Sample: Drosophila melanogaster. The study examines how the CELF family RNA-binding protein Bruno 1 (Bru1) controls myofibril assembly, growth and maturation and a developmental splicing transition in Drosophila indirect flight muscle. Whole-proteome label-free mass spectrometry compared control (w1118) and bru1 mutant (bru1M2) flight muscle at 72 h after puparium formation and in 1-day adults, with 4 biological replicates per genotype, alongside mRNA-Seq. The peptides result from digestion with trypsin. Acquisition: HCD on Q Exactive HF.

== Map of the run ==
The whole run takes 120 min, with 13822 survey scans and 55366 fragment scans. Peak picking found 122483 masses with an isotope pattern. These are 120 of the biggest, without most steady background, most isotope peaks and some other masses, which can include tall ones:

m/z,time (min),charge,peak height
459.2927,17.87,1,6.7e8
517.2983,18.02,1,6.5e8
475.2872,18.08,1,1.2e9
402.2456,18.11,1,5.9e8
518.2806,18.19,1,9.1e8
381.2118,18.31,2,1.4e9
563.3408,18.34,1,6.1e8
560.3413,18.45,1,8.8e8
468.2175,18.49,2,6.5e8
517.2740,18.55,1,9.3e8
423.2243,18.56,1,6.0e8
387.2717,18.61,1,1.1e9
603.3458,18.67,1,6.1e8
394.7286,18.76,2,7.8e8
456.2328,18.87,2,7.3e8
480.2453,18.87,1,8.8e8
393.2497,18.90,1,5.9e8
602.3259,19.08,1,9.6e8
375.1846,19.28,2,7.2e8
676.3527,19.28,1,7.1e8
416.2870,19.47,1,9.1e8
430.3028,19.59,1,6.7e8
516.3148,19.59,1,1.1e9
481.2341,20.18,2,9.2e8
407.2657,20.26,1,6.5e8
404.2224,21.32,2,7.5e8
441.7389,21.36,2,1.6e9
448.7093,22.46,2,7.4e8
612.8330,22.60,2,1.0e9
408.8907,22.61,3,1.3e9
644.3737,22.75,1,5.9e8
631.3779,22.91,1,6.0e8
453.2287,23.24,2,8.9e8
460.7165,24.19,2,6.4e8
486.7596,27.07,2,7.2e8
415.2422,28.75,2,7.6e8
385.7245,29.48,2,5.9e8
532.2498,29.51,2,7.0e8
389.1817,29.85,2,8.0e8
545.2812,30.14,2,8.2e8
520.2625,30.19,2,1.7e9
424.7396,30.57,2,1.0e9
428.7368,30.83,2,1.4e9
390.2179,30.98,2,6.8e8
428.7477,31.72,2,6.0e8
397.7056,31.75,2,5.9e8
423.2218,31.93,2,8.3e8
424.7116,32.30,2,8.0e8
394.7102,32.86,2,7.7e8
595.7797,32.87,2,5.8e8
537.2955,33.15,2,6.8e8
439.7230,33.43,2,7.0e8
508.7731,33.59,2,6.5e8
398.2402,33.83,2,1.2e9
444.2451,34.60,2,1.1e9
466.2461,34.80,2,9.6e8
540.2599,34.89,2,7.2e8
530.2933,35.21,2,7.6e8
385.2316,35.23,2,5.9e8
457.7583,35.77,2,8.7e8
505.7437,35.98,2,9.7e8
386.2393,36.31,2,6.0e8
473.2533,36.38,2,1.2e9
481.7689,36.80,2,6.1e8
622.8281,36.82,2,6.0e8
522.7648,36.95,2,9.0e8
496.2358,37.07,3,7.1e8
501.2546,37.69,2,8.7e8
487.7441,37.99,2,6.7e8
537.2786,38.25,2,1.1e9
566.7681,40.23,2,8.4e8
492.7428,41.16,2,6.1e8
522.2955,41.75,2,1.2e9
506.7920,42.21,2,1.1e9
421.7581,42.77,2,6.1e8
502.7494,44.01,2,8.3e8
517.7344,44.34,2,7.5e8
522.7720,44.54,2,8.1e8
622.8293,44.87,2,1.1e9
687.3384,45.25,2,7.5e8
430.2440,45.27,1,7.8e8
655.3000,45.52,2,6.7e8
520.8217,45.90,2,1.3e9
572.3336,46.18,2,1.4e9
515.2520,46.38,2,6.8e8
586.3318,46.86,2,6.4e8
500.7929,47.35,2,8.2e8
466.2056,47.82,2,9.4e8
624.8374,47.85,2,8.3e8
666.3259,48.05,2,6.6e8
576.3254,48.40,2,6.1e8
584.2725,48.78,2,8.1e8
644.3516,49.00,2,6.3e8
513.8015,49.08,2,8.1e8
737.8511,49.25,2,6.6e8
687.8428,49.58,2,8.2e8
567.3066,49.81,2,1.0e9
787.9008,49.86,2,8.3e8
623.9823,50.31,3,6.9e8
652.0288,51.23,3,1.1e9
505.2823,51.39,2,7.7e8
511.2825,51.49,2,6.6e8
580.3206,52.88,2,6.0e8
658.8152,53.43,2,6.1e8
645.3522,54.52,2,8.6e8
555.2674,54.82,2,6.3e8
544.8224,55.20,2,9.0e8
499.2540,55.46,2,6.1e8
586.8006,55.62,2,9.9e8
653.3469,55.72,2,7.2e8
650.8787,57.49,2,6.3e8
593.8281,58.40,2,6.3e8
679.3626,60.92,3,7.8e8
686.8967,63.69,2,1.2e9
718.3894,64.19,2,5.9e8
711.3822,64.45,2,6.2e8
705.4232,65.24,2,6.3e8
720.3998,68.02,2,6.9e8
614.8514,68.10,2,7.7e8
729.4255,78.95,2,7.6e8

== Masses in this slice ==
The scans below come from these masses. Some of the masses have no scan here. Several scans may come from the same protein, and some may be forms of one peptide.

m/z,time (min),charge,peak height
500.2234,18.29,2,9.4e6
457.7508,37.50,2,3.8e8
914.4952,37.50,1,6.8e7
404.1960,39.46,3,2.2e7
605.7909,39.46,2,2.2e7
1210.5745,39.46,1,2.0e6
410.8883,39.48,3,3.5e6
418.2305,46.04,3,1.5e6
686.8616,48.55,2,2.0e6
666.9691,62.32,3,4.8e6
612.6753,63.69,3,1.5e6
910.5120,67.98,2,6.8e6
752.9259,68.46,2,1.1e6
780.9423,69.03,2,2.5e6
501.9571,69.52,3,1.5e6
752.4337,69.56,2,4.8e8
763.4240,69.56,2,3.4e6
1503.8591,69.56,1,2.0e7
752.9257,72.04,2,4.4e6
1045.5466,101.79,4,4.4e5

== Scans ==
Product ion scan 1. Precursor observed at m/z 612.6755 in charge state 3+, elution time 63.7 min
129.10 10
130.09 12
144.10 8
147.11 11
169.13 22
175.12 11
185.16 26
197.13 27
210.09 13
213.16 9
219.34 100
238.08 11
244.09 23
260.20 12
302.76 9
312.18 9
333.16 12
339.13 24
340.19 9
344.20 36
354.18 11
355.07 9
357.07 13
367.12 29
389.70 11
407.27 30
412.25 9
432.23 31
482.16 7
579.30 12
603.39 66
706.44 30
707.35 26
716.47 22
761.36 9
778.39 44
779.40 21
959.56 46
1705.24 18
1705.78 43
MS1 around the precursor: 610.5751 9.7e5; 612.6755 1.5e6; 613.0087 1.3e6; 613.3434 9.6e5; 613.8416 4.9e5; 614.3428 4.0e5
Peptide: M[+15.9949]K[+57.0215]VFQAVNELPVFLK, probability 55%; alternatively [+57.0215]-M[+15.9949]KVFQAVNELPVFLK, probability 20%
Protein: Cytochrome c oxidase subunit 7A-like 2, isoform A (COX7AL2, Q6IHY5), if the peptide is right
Fragment ions for the first candidate: y(1) 147.11; y(2) 260.20; y(3) 407.27; y(5) 603.39; y(6) 716.47; y(8) 959.56; b(2) 333.16; b(3) 432.23; b(4) 579.30; b(5) 707.35; b(5)^2 354.18; b(6) 778.39; b(6)^2 389.70; y(1)-18 129.10; y(1)-17 130.09; b(6)-17 761.36; int PV-28 169.13; int PV 197.13; int NE 244.09; int ELP 340.19; int PVF 344.20

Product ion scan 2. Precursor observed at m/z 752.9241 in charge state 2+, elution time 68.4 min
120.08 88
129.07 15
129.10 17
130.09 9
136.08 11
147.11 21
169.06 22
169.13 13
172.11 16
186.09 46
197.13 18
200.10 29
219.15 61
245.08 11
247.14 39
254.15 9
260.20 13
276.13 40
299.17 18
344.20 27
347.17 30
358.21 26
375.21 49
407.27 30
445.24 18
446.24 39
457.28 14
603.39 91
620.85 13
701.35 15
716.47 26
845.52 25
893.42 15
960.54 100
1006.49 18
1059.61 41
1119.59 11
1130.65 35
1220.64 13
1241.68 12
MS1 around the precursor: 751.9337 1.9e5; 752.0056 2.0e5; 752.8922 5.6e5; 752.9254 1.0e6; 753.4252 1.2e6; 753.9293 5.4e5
Peptide: VFQAVN[+0.9840]ELPVFLK, probability 99%
Protein: Cytochrome c oxidase subunit 7A-like 2, isoform A (COX7AL2, Q6IHY5)
Fragment ions: y(1) 147.11; y(2) 260.20; y(3) 407.27; y(5) 603.39; y(6) 716.47; y(7) 845.52; y(8) 960.54; y(9) 1059.61; y(10) 1130.65; b(2) 247.14; b(3) 375.21; b(4) 446.24; y(1)-18 129.10; y(1)-17 130.09; y(11)-17 1241.68; y(11)-18^2 620.85; a(2) 219.15; int PV-28 169.13; int QA-28 172.11; int PV 197.13; int QA 200.10; int N[+0.9840]E 245.08; int FQ 276.13; int QAV 299.17; int PVF 344.20; int FQA 347.17; int LPVF 457.28; F immonium 120.08

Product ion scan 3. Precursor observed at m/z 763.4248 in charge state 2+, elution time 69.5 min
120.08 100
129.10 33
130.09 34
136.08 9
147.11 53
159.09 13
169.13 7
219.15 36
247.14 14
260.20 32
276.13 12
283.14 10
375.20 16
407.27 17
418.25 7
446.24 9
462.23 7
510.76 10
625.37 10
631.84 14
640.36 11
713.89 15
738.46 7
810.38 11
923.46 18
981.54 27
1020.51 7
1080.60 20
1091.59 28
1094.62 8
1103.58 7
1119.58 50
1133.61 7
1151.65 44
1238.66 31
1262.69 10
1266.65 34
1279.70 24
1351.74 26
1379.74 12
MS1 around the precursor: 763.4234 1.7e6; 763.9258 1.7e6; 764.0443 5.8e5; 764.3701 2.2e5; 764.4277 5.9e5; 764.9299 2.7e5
Against scan 2, the neutral mass is about 21.00 Da heavier. Recurring here: scan 2's b(2), b(3), b(4), y(1), y(2) and y(3). Moved by the same mass: that scan's y(8) to 981.54, y(9) to 1080.60, y(10) to 1151.65.
Peptide: VFQAVNELPVFLK plus a sodium ion in place of a proton (+21.982 Da), site not determined, probability 90%
Protein: Cytochrome c oxidase subunit 7A-like 2, isoform A (COX7AL2, Q6IHY5)
Fragment ions: y(1) 147.11; y(2) 260.20; y(3) 407.27; y(8) 981.54; y(9) 1080.60; y(10) 1151.65; y(11) 1279.70; y(11)^2 640.36; y(12)^2 713.89; b(2) 247.14; b(3) 375.20; b(4) 446.24; b(7) 810.38; b(8) 923.46; b(9) 1020.51; b(10) 1119.58; b(11) 1266.65; b(12) 1379.74; y(1)-18 129.10; y(1)-17 130.09; y(11)-17 1262.69; y(11)-17^2 631.84; a(2) 219.15; a(10) 1091.59; a(11) 1238.66; a(12) 1351.74; int FQ 276.13; F immonium 120.08

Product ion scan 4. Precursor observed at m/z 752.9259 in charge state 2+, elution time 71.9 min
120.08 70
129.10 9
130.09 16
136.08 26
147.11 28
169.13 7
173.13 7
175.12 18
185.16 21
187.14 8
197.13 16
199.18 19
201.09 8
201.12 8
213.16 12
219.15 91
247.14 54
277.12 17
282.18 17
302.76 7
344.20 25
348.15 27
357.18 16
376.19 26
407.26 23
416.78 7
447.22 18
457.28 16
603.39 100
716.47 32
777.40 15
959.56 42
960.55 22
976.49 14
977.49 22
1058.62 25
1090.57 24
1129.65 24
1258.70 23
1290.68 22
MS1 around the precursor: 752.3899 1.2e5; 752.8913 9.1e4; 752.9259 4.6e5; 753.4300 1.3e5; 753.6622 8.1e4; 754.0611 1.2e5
Same precursor as scan 2, but 3 min later. A modification may sit on another residue here, which would move the fragments between the two sites. Recurring here: that scan's b(2), y(1), y(3), y(5) and y(6).
Peptide: VFQ[+0.9840]AVNELPVFLK, probability 99%
Protein: Cytochrome c oxidase subunit 7A-like 2, isoform A (COX7AL2, Q6IHY5)
Fragment ions: y(1) 147.11; y(3) 407.26; y(5) 603.39; y(6) 716.47; y(8) 959.56; y(9) 1058.62; y(10) 1129.65; y(11) 1258.70; b(2) 247.14; b(3) 376.19; b(4) 447.22; y(1)-18 129.10; y(1)-17 130.09; a(2) 219.15; int PV-28 169.13; int PV 197.13; int Q[+0.9840]A 201.09; int FQ[+0.9840] 277.12; int PVF 344.20; int NEL 357.18; int LPVF 457.28; F immonium 120.08

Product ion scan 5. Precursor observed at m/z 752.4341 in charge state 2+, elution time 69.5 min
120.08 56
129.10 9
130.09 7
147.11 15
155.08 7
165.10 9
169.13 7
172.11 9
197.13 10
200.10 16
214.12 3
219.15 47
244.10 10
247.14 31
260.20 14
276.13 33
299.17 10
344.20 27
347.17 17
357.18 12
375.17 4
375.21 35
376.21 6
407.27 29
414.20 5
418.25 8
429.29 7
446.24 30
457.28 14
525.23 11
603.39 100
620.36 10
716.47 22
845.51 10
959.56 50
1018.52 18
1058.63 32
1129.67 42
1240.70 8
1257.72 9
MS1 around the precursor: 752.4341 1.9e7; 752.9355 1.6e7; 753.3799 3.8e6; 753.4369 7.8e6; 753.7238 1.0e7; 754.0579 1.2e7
Relative to scan 2, the neutral mass is about 0.98 Da lighter. Recurring here: that scan's b(3), b(4), y(1), y(2), y(3), y(5), y(6) and y(7). Shifted by that mass: that scan's y(8) to 959.56, y(9) to 1058.63, y(10) to 1129.67.
Peptide: VFQAVNELPVFLK, probability 99%
Protein: Cytochrome c oxidase subunit 7A-like 2, isoform A (COX7AL2, Q6IHY5)
Fragment ions: y(1) 147.11; y(2) 260.20; y(3) 407.27; y(5) 603.39; y(6) 716.47; y(7) 845.51; y(8) 959.56; y(9) 1058.63; y(10) 1129.67; y(11) 1257.72; b(2) 247.14; b(3) 375.21; b(4) 446.24; y(1)-18 129.10; y(1)-17 130.09; y(11)-17 1240.70; y(11)-18^2 620.36; a(2) 219.15; a(4) 418.25; int PV-28 169.13; int QA-28 172.11; int PV 197.13; int QA 200.10; int VN 214.12; int NE 244.10; int FQ 276.13; int QAV 299.17; int PVF 344.20; int FQA 347.17; int NEL 357.18; int AVNE 414.20; int LPVF 457.28; F immonium 120.08

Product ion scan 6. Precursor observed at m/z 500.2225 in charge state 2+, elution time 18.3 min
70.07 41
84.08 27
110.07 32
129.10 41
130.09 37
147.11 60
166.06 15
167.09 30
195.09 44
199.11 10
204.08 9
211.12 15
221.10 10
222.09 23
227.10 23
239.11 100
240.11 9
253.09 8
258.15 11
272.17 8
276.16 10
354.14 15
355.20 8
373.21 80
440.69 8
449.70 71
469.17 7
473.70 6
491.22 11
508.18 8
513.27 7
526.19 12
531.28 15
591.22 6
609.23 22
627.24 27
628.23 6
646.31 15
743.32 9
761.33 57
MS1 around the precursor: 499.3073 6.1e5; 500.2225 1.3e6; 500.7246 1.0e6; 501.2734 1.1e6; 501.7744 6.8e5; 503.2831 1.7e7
Peptide: THDDGTPEK, probability 99%
Protein: 60S ribosomal protein L27 (RpL27, Q9VBN5)
Fragment ions: y(1) 147.11; y(2) 276.16; y(3) 373.21; y(5) 531.28; y(6) 646.31; y(7) 761.33; y(8)^2 449.70; b(2) 239.11; b(3) 354.14; b(4) 469.17; b(5) 526.19; b(6) 627.24; y(1)-18 129.10; y(1)-17 130.09; y(2)-18 258.15; y(3)-18 355.20; y(5)-18 513.27; y(7)-18 743.32; y(8)-18^2 440.69; b(2)-18 221.10; b(5)-18 508.18; b(6)-18 609.23; a(2) 211.12; prec-18^2 491.22; int TP 199.11; int PE 227.10; int HD 253.09; P immonium 70.07; K-17 immonium 84.08; H immonium 110.07

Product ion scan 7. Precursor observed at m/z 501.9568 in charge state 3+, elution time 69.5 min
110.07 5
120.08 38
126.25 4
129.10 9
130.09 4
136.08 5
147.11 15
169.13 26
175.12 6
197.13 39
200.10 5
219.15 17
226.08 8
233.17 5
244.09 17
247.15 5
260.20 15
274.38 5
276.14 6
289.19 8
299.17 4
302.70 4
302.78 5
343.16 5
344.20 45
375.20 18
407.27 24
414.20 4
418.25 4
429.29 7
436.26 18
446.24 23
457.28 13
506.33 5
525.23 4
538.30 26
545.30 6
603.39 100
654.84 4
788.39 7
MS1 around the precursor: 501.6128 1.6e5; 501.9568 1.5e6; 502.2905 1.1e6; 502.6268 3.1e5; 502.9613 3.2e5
Same neutral mass as scan 5, at another charge and at about the same time. The peaks in common include that scan's b(2), b(3), b(4), y(1), y(2), y(3) and y(5).
Peptide: VFQAVNELPVFLK, probability 99%
Protein: Cytochrome c oxidase subunit 7A-like 2, isoform A (COX7AL2, Q6IHY5)
Fragment ions: y(1) 147.11; y(2) 260.20; y(3) 407.27; y(4) 506.33; y(5) 603.39; b(2) 247.15; b(3) 375.20; b(4) 446.24; b(5) 545.30; b(7) 788.39; y(1)-18 129.10; y(1)-17 130.09; a(2) 219.15; a(4) 418.25; int PV-28 169.13; int PV 197.13; int QA 200.10; int NE-18 226.08; int NE 244.09; int FQ 276.14; int QAV 299.17; int VNE 343.16; int PVF 344.20; int AVNE 414.20; int LPVF 457.28; F immonium 120.08

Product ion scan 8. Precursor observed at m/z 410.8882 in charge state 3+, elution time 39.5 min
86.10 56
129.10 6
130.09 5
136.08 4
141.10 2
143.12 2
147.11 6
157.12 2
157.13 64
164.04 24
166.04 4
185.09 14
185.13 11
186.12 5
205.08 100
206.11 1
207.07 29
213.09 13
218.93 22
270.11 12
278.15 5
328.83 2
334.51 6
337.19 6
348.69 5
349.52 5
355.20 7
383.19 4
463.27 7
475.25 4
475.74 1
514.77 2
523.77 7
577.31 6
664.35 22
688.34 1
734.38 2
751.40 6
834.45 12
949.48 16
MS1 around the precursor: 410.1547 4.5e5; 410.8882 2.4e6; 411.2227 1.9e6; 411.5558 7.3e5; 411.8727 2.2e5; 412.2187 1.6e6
Peptide: ALPDGLSNK[+57.0215]MK, probability 75%
Protein: Cytochrome c oxidase subunit 7A-like 2, isoform A (COX7AL2, Q6IHY5), if the peptide is right
Fragment ions: y(1) 147.11; y(2) 278.15; y(3) 463.27; y(4) 577.31; y(5) 664.35; y(7) 834.45; y(8) 949.48; y(8)^2 475.25; y(9)^2 523.77; y(9)^3 349.52; b(2) 185.13; y(1)-18 129.10; y(1)-17 130.09; y(9)-18^2 514.77; a(2) 157.13; int PD-28 185.09; int PD 213.09; int PDG 270.11; int LPDG 383.19; L/I immonium 86.10

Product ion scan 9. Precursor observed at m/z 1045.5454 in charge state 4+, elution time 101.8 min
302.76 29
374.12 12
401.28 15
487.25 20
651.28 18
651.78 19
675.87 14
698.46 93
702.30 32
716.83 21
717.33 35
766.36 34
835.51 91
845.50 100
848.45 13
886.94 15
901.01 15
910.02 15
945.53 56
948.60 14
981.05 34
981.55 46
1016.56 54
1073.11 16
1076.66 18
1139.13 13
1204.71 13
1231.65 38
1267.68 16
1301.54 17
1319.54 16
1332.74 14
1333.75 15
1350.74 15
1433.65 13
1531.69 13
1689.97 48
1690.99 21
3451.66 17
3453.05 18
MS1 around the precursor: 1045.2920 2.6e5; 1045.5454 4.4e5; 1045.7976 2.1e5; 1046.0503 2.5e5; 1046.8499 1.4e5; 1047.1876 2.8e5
Peptide: TQDEEVGDGTTSVIVLAGEMLAAAEPFLQQQIHPTVIIR picked at isotope +2, probability 90%
Protein: T-complex protein 1 subunit gamma (CCT3, P48605)
Fragment ions: y(3) 401.28; y(6) 698.46; y(7) 835.51; y(8) 948.60; y(9) 1076.66; y(10) 1204.71; y(14) 1689.97; y(14)^2 845.50; y(15)^2 910.02; y(16)^2 945.53; y(17)^2 981.05; y(18)^2 1016.56; y(19)^2 1073.11; y(22)^2 1231.65; b(6) 702.30; b(13) 1319.54; b(15) 1531.69; y(15)-18^2 901.01; b(13)-18 1301.54; int DEE 374.12; int EPFL 487.25; y(17)^2 M+1 981.55

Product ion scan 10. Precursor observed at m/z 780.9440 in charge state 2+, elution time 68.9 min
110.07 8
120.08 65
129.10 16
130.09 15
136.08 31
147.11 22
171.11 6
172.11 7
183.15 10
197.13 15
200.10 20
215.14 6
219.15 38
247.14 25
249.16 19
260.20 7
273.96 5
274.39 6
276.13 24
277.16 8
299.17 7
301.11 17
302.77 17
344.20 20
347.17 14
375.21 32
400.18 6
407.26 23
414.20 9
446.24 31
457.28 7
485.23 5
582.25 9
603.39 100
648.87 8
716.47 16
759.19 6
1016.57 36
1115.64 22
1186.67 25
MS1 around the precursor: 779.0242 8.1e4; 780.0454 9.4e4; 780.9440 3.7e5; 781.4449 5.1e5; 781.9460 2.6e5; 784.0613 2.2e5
Compared with scan 5, the neutral mass is about 57.02 Da heavier. Recurring here: scan 5's b(2), b(3), b(4), y(1), y(2), y(3), y(5) and y(6). Moved by the same mass: that scan's y(8) to 1016.57, y(9) to 1115.64, y(10) to 1186.67.
Peptide: VFQAVNE[+57.0215]LPVFLK, probability 75%
Protein: Cytochrome c oxidase subunit 7A-like 2, isoform A (COX7AL2, Q6IHY5), if the peptide is right
Fragment ions: y(1) 147.11; y(2) 260.20; y(3) 407.26; y(5) 603.39; y(6) 716.47; y(8) 1016.57; y(9) 1115.64; y(10) 1186.67; b(2) 247.14; b(3) 375.21; b(4) 446.24; y(1)-18 129.10; y(1)-17 130.09; y(11)-18^2 648.87; a(2) 219.15; int AV 171.11; int QA-28 172.11; int PV 197.13; int QA 200.10; int FQ 276.13; int QAV 299.17; int NE[+57.0215] 301.11; int PVF 344.20; int FQA 347.17; int VNE[+57.0215] 400.18; int NE[+57.0215]L 414.20; int LPVF 457.28; F immonium 120.08

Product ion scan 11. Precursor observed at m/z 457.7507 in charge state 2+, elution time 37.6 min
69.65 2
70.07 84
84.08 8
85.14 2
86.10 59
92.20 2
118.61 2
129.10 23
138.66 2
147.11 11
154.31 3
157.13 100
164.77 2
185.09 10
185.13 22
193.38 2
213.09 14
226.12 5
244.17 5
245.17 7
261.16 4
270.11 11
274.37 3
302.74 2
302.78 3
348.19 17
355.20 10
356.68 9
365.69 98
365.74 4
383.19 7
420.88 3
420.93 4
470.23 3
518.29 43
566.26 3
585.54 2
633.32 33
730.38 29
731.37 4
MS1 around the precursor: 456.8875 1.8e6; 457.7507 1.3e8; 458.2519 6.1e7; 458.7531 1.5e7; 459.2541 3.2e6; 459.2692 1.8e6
Peptide: ALPDGLSNK, probability 99%
Protein: Cytochrome c oxidase subunit 7A-like 2, isoform A (COX7AL2, Q6IHY5)
Fragment ions: y(1) 147.11; y(2) 261.16; y(3) 348.19; y(5) 518.29; y(6) 633.32; y(7) 730.38; y(7)^2 365.69; b(2) 185.13; y(1)-18 129.10; y(7)-18^2 356.68; a(2) 157.13; int PD-28 185.09; int PD 213.09; int PDG 270.11; int PDGLS 470.23; P immonium 70.07; K-17 immonium 84.08; L/I immonium 86.10

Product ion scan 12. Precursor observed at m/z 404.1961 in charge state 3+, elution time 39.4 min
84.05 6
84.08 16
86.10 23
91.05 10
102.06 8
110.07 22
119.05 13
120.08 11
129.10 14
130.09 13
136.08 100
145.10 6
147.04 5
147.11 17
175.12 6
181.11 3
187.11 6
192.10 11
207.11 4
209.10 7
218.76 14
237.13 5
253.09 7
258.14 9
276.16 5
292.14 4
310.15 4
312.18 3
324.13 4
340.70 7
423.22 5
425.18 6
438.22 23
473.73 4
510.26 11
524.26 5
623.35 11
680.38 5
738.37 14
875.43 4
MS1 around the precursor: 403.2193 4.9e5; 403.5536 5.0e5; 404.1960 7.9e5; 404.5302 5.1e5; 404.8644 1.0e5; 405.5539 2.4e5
Peptide: YTAHDISFEK, probability 99%
Protein: 60S ribosomal protein L27 (RpL27, Q9VBN5)
Fragment ions: y(1) 147.11; y(2) 276.16; y(3) 423.22; y(4) 510.26; y(6) 738.37; y(7) 875.43; y(7)^2 438.22; y(8)^2 473.73; y(9)^2 524.26; y(1)-18 129.10; y(1)-17 130.09; y(2)-18 258.14; a(2) 237.13; int AH-28 181.11; int AH 209.10; int HD 253.09; int TAH-18 292.14; int TAH 310.15; int AHD 324.13; int TAHD 425.18; E-18 immonium 84.05; K-17 immonium 84.08; L/I immonium 86.10; E immonium 102.06; H immonium 110.07; F immonium 120.08; Y immonium 136.08

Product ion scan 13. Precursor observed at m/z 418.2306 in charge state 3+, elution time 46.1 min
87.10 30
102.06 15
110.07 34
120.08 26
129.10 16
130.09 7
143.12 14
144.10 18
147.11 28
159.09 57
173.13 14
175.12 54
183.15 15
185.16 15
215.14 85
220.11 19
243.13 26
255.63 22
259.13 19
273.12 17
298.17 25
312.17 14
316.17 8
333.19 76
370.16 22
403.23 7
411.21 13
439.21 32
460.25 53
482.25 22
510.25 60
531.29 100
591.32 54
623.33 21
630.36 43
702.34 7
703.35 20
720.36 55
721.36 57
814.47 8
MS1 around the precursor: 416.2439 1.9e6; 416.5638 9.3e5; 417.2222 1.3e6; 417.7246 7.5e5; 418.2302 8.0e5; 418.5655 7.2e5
Peptide: PFGHALVAGIDR, probability 99%
Protein: 60S ribosomal protein L27 (RpL27, Q9VBN5)
Fragment ions: y(1) 175.12; y(3) 403.23; y(4) 460.25; y(5) 531.29; y(6) 630.36; y(8) 814.47; b(4) 439.21; b(4)^2 220.11; b(5) 510.25; b(5)^2 255.63; b(6) 623.33; b(6)^2 312.17; y(2)-17 273.12; a(4) 411.21; a(5) 482.25; H immonium 110.07; F immonium 120.08

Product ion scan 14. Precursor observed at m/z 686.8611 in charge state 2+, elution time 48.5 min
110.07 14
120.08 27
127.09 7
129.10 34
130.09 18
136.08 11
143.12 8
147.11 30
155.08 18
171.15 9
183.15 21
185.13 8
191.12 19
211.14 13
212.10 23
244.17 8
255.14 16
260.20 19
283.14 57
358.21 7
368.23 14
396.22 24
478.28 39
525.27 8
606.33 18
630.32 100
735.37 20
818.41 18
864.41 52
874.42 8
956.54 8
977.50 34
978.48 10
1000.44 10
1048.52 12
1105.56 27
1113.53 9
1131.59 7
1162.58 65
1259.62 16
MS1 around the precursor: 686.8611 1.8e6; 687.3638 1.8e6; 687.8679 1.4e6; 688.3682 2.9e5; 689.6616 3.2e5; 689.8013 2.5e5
Peptide: IPGGAIEESC[+57.0215]VLK, probability 99%
Protein: T-complex protein 1 subunit gamma (CCT3, P48605)
Fragment ions: y(1) 147.11; y(2) 260.20; y(5) 606.33; y(6) 735.37; y(7) 864.41; y(8) 977.50; y(10) 1105.56; y(11) 1162.58; y(12) 1259.62; y(12)^2 630.32; b(2) 211.14; b(5) 396.22; b(11) 1113.53; y(1)-18 129.10; y(1)-17 130.09; a(2) 183.15; a(5) 368.23; int PG-28 127.09; int PG 155.08; int AI 185.13; int PGG 212.10; int PGGA 283.14; int PGGAIE 525.27

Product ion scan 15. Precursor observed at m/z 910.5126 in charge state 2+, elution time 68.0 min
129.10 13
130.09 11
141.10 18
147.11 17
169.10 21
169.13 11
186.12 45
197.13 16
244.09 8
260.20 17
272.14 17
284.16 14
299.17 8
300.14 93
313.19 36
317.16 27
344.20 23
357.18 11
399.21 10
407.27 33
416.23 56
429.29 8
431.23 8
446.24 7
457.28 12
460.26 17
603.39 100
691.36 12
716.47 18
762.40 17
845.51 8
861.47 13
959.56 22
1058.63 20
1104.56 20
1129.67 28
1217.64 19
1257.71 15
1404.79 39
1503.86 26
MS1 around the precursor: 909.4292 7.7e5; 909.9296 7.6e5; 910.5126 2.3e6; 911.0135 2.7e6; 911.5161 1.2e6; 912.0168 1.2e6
Relative to scan 5, this peptide measures about 316.16 Da heavier. The peaks in common include that scan's y(3), y(5), y(6), y(7), y(8), y(9), y(10) and y(11). Moved by the same mass: that scan's b(3) to 691.36 (b(5) here), b(4) to 762.40 (b(6) here).
Peptide: MK[+57.0215]VFQAVNELPVFLK, probability 60%; alternatively [+57.0215]-MKVFQAVNELPVFLK, probability 15%
Protein: Cytochrome c oxidase subunit 7A-like 2, isoform A (COX7AL2, Q6IHY5), if the peptide is right
Fragment ions for the first candidate: y(1) 147.11; y(2) 260.20; y(3) 407.27; y(5) 603.39; y(6) 716.47; y(7) 845.51; y(8) 959.56; y(9) 1058.63; y(10) 1129.67; y(11) 1257.71; y(12) 1404.79; y(13) 1503.86; b(2) 317.16; b(3) 416.23; b(5) 691.36; b(6) 762.40; b(7) 861.47; b(9) 1104.56; b(10) 1217.64; y(1)-18 129.10; y(1)-17 130.09; b(2)-17 300.14; b(3)-17 399.21; int PV-28 169.13; int PV 197.13; int NE 244.09; int QAV 299.17; int PVF 344.20; int NEL 357.18; int VFQA 446.24; int LPVF 457.28

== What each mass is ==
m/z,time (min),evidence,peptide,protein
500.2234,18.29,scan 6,THDDGTPEK,RpL27
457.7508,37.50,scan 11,ALPDGLSNK,COX7AL2
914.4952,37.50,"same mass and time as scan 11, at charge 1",ALPDGLSNK,COX7AL2
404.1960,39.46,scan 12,YTAHDISFEK,RpL27
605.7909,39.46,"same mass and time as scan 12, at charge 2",YTAHDISFEK,RpL27
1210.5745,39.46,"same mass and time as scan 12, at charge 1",YTAHDISFEK,RpL27
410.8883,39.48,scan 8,ALPDGLSNK[+57.0215]MK (uncertain),"COX7AL2, if the peptide is right"
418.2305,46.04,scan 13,PFGHALVAGIDR,RpL27
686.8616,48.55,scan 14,IPGGAIEESC[+57.0215]VLK,CCT3
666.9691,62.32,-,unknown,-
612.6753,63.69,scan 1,M[+15.9949]K[+57.0215]VFQAVNELPVFLK (uncertain),"COX7AL2, if the peptide is right"
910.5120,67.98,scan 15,MK[+57.0215]VFQAVNELPVFLK (uncertain),"COX7AL2, if the peptide is right"
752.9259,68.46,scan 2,VFQAVN[+0.9840]ELPVFLK,COX7AL2
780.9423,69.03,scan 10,VFQAVNE[+57.0215]LPVFLK (uncertain),"COX7AL2, if the peptide is right"
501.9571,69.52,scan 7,VFQAVNELPVFLK,COX7AL2
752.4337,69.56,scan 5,VFQAVNELPVFLK,COX7AL2
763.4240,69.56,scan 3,VFQAVNELPVFLK + a sodium ion in place of a proton (+21.982 Da) (site open),COX7AL2
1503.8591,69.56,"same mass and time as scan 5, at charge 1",VFQAVNELPVFLK,COX7AL2
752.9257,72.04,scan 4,VFQ[+0.9840]AVNELPVFLK,COX7AL2
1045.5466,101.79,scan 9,TQDEEVGDGTTSVIVLAGEMLAAAEPFLQQQIHPTVIIR picked at isotope +2,CCT3

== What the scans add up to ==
- Scans 2, 3, 4, 5, 7 and 11: 2 peptides of Cytochrome c oxidase subunit 7A-like 2, isoform A (COX7AL2, Q6IHY5). These scans cover residues 2-10 and 13-25 of its 62 residues. Scans 1, 8, 10 and 15 may belong here too.
- Scans 6, 12 and 13: 3 peptides of 60S ribosomal protein L27 (RpL27, Q9VBN5). These scans cover residues 28-48 and 85-94 of its 135 residues.
- Scans 9 and 14: 2 peptides of T-complex protein 1 subunit gamma (CCT3, P48605). These scans cover residues 87-125 and 206-218 of its 544 residues.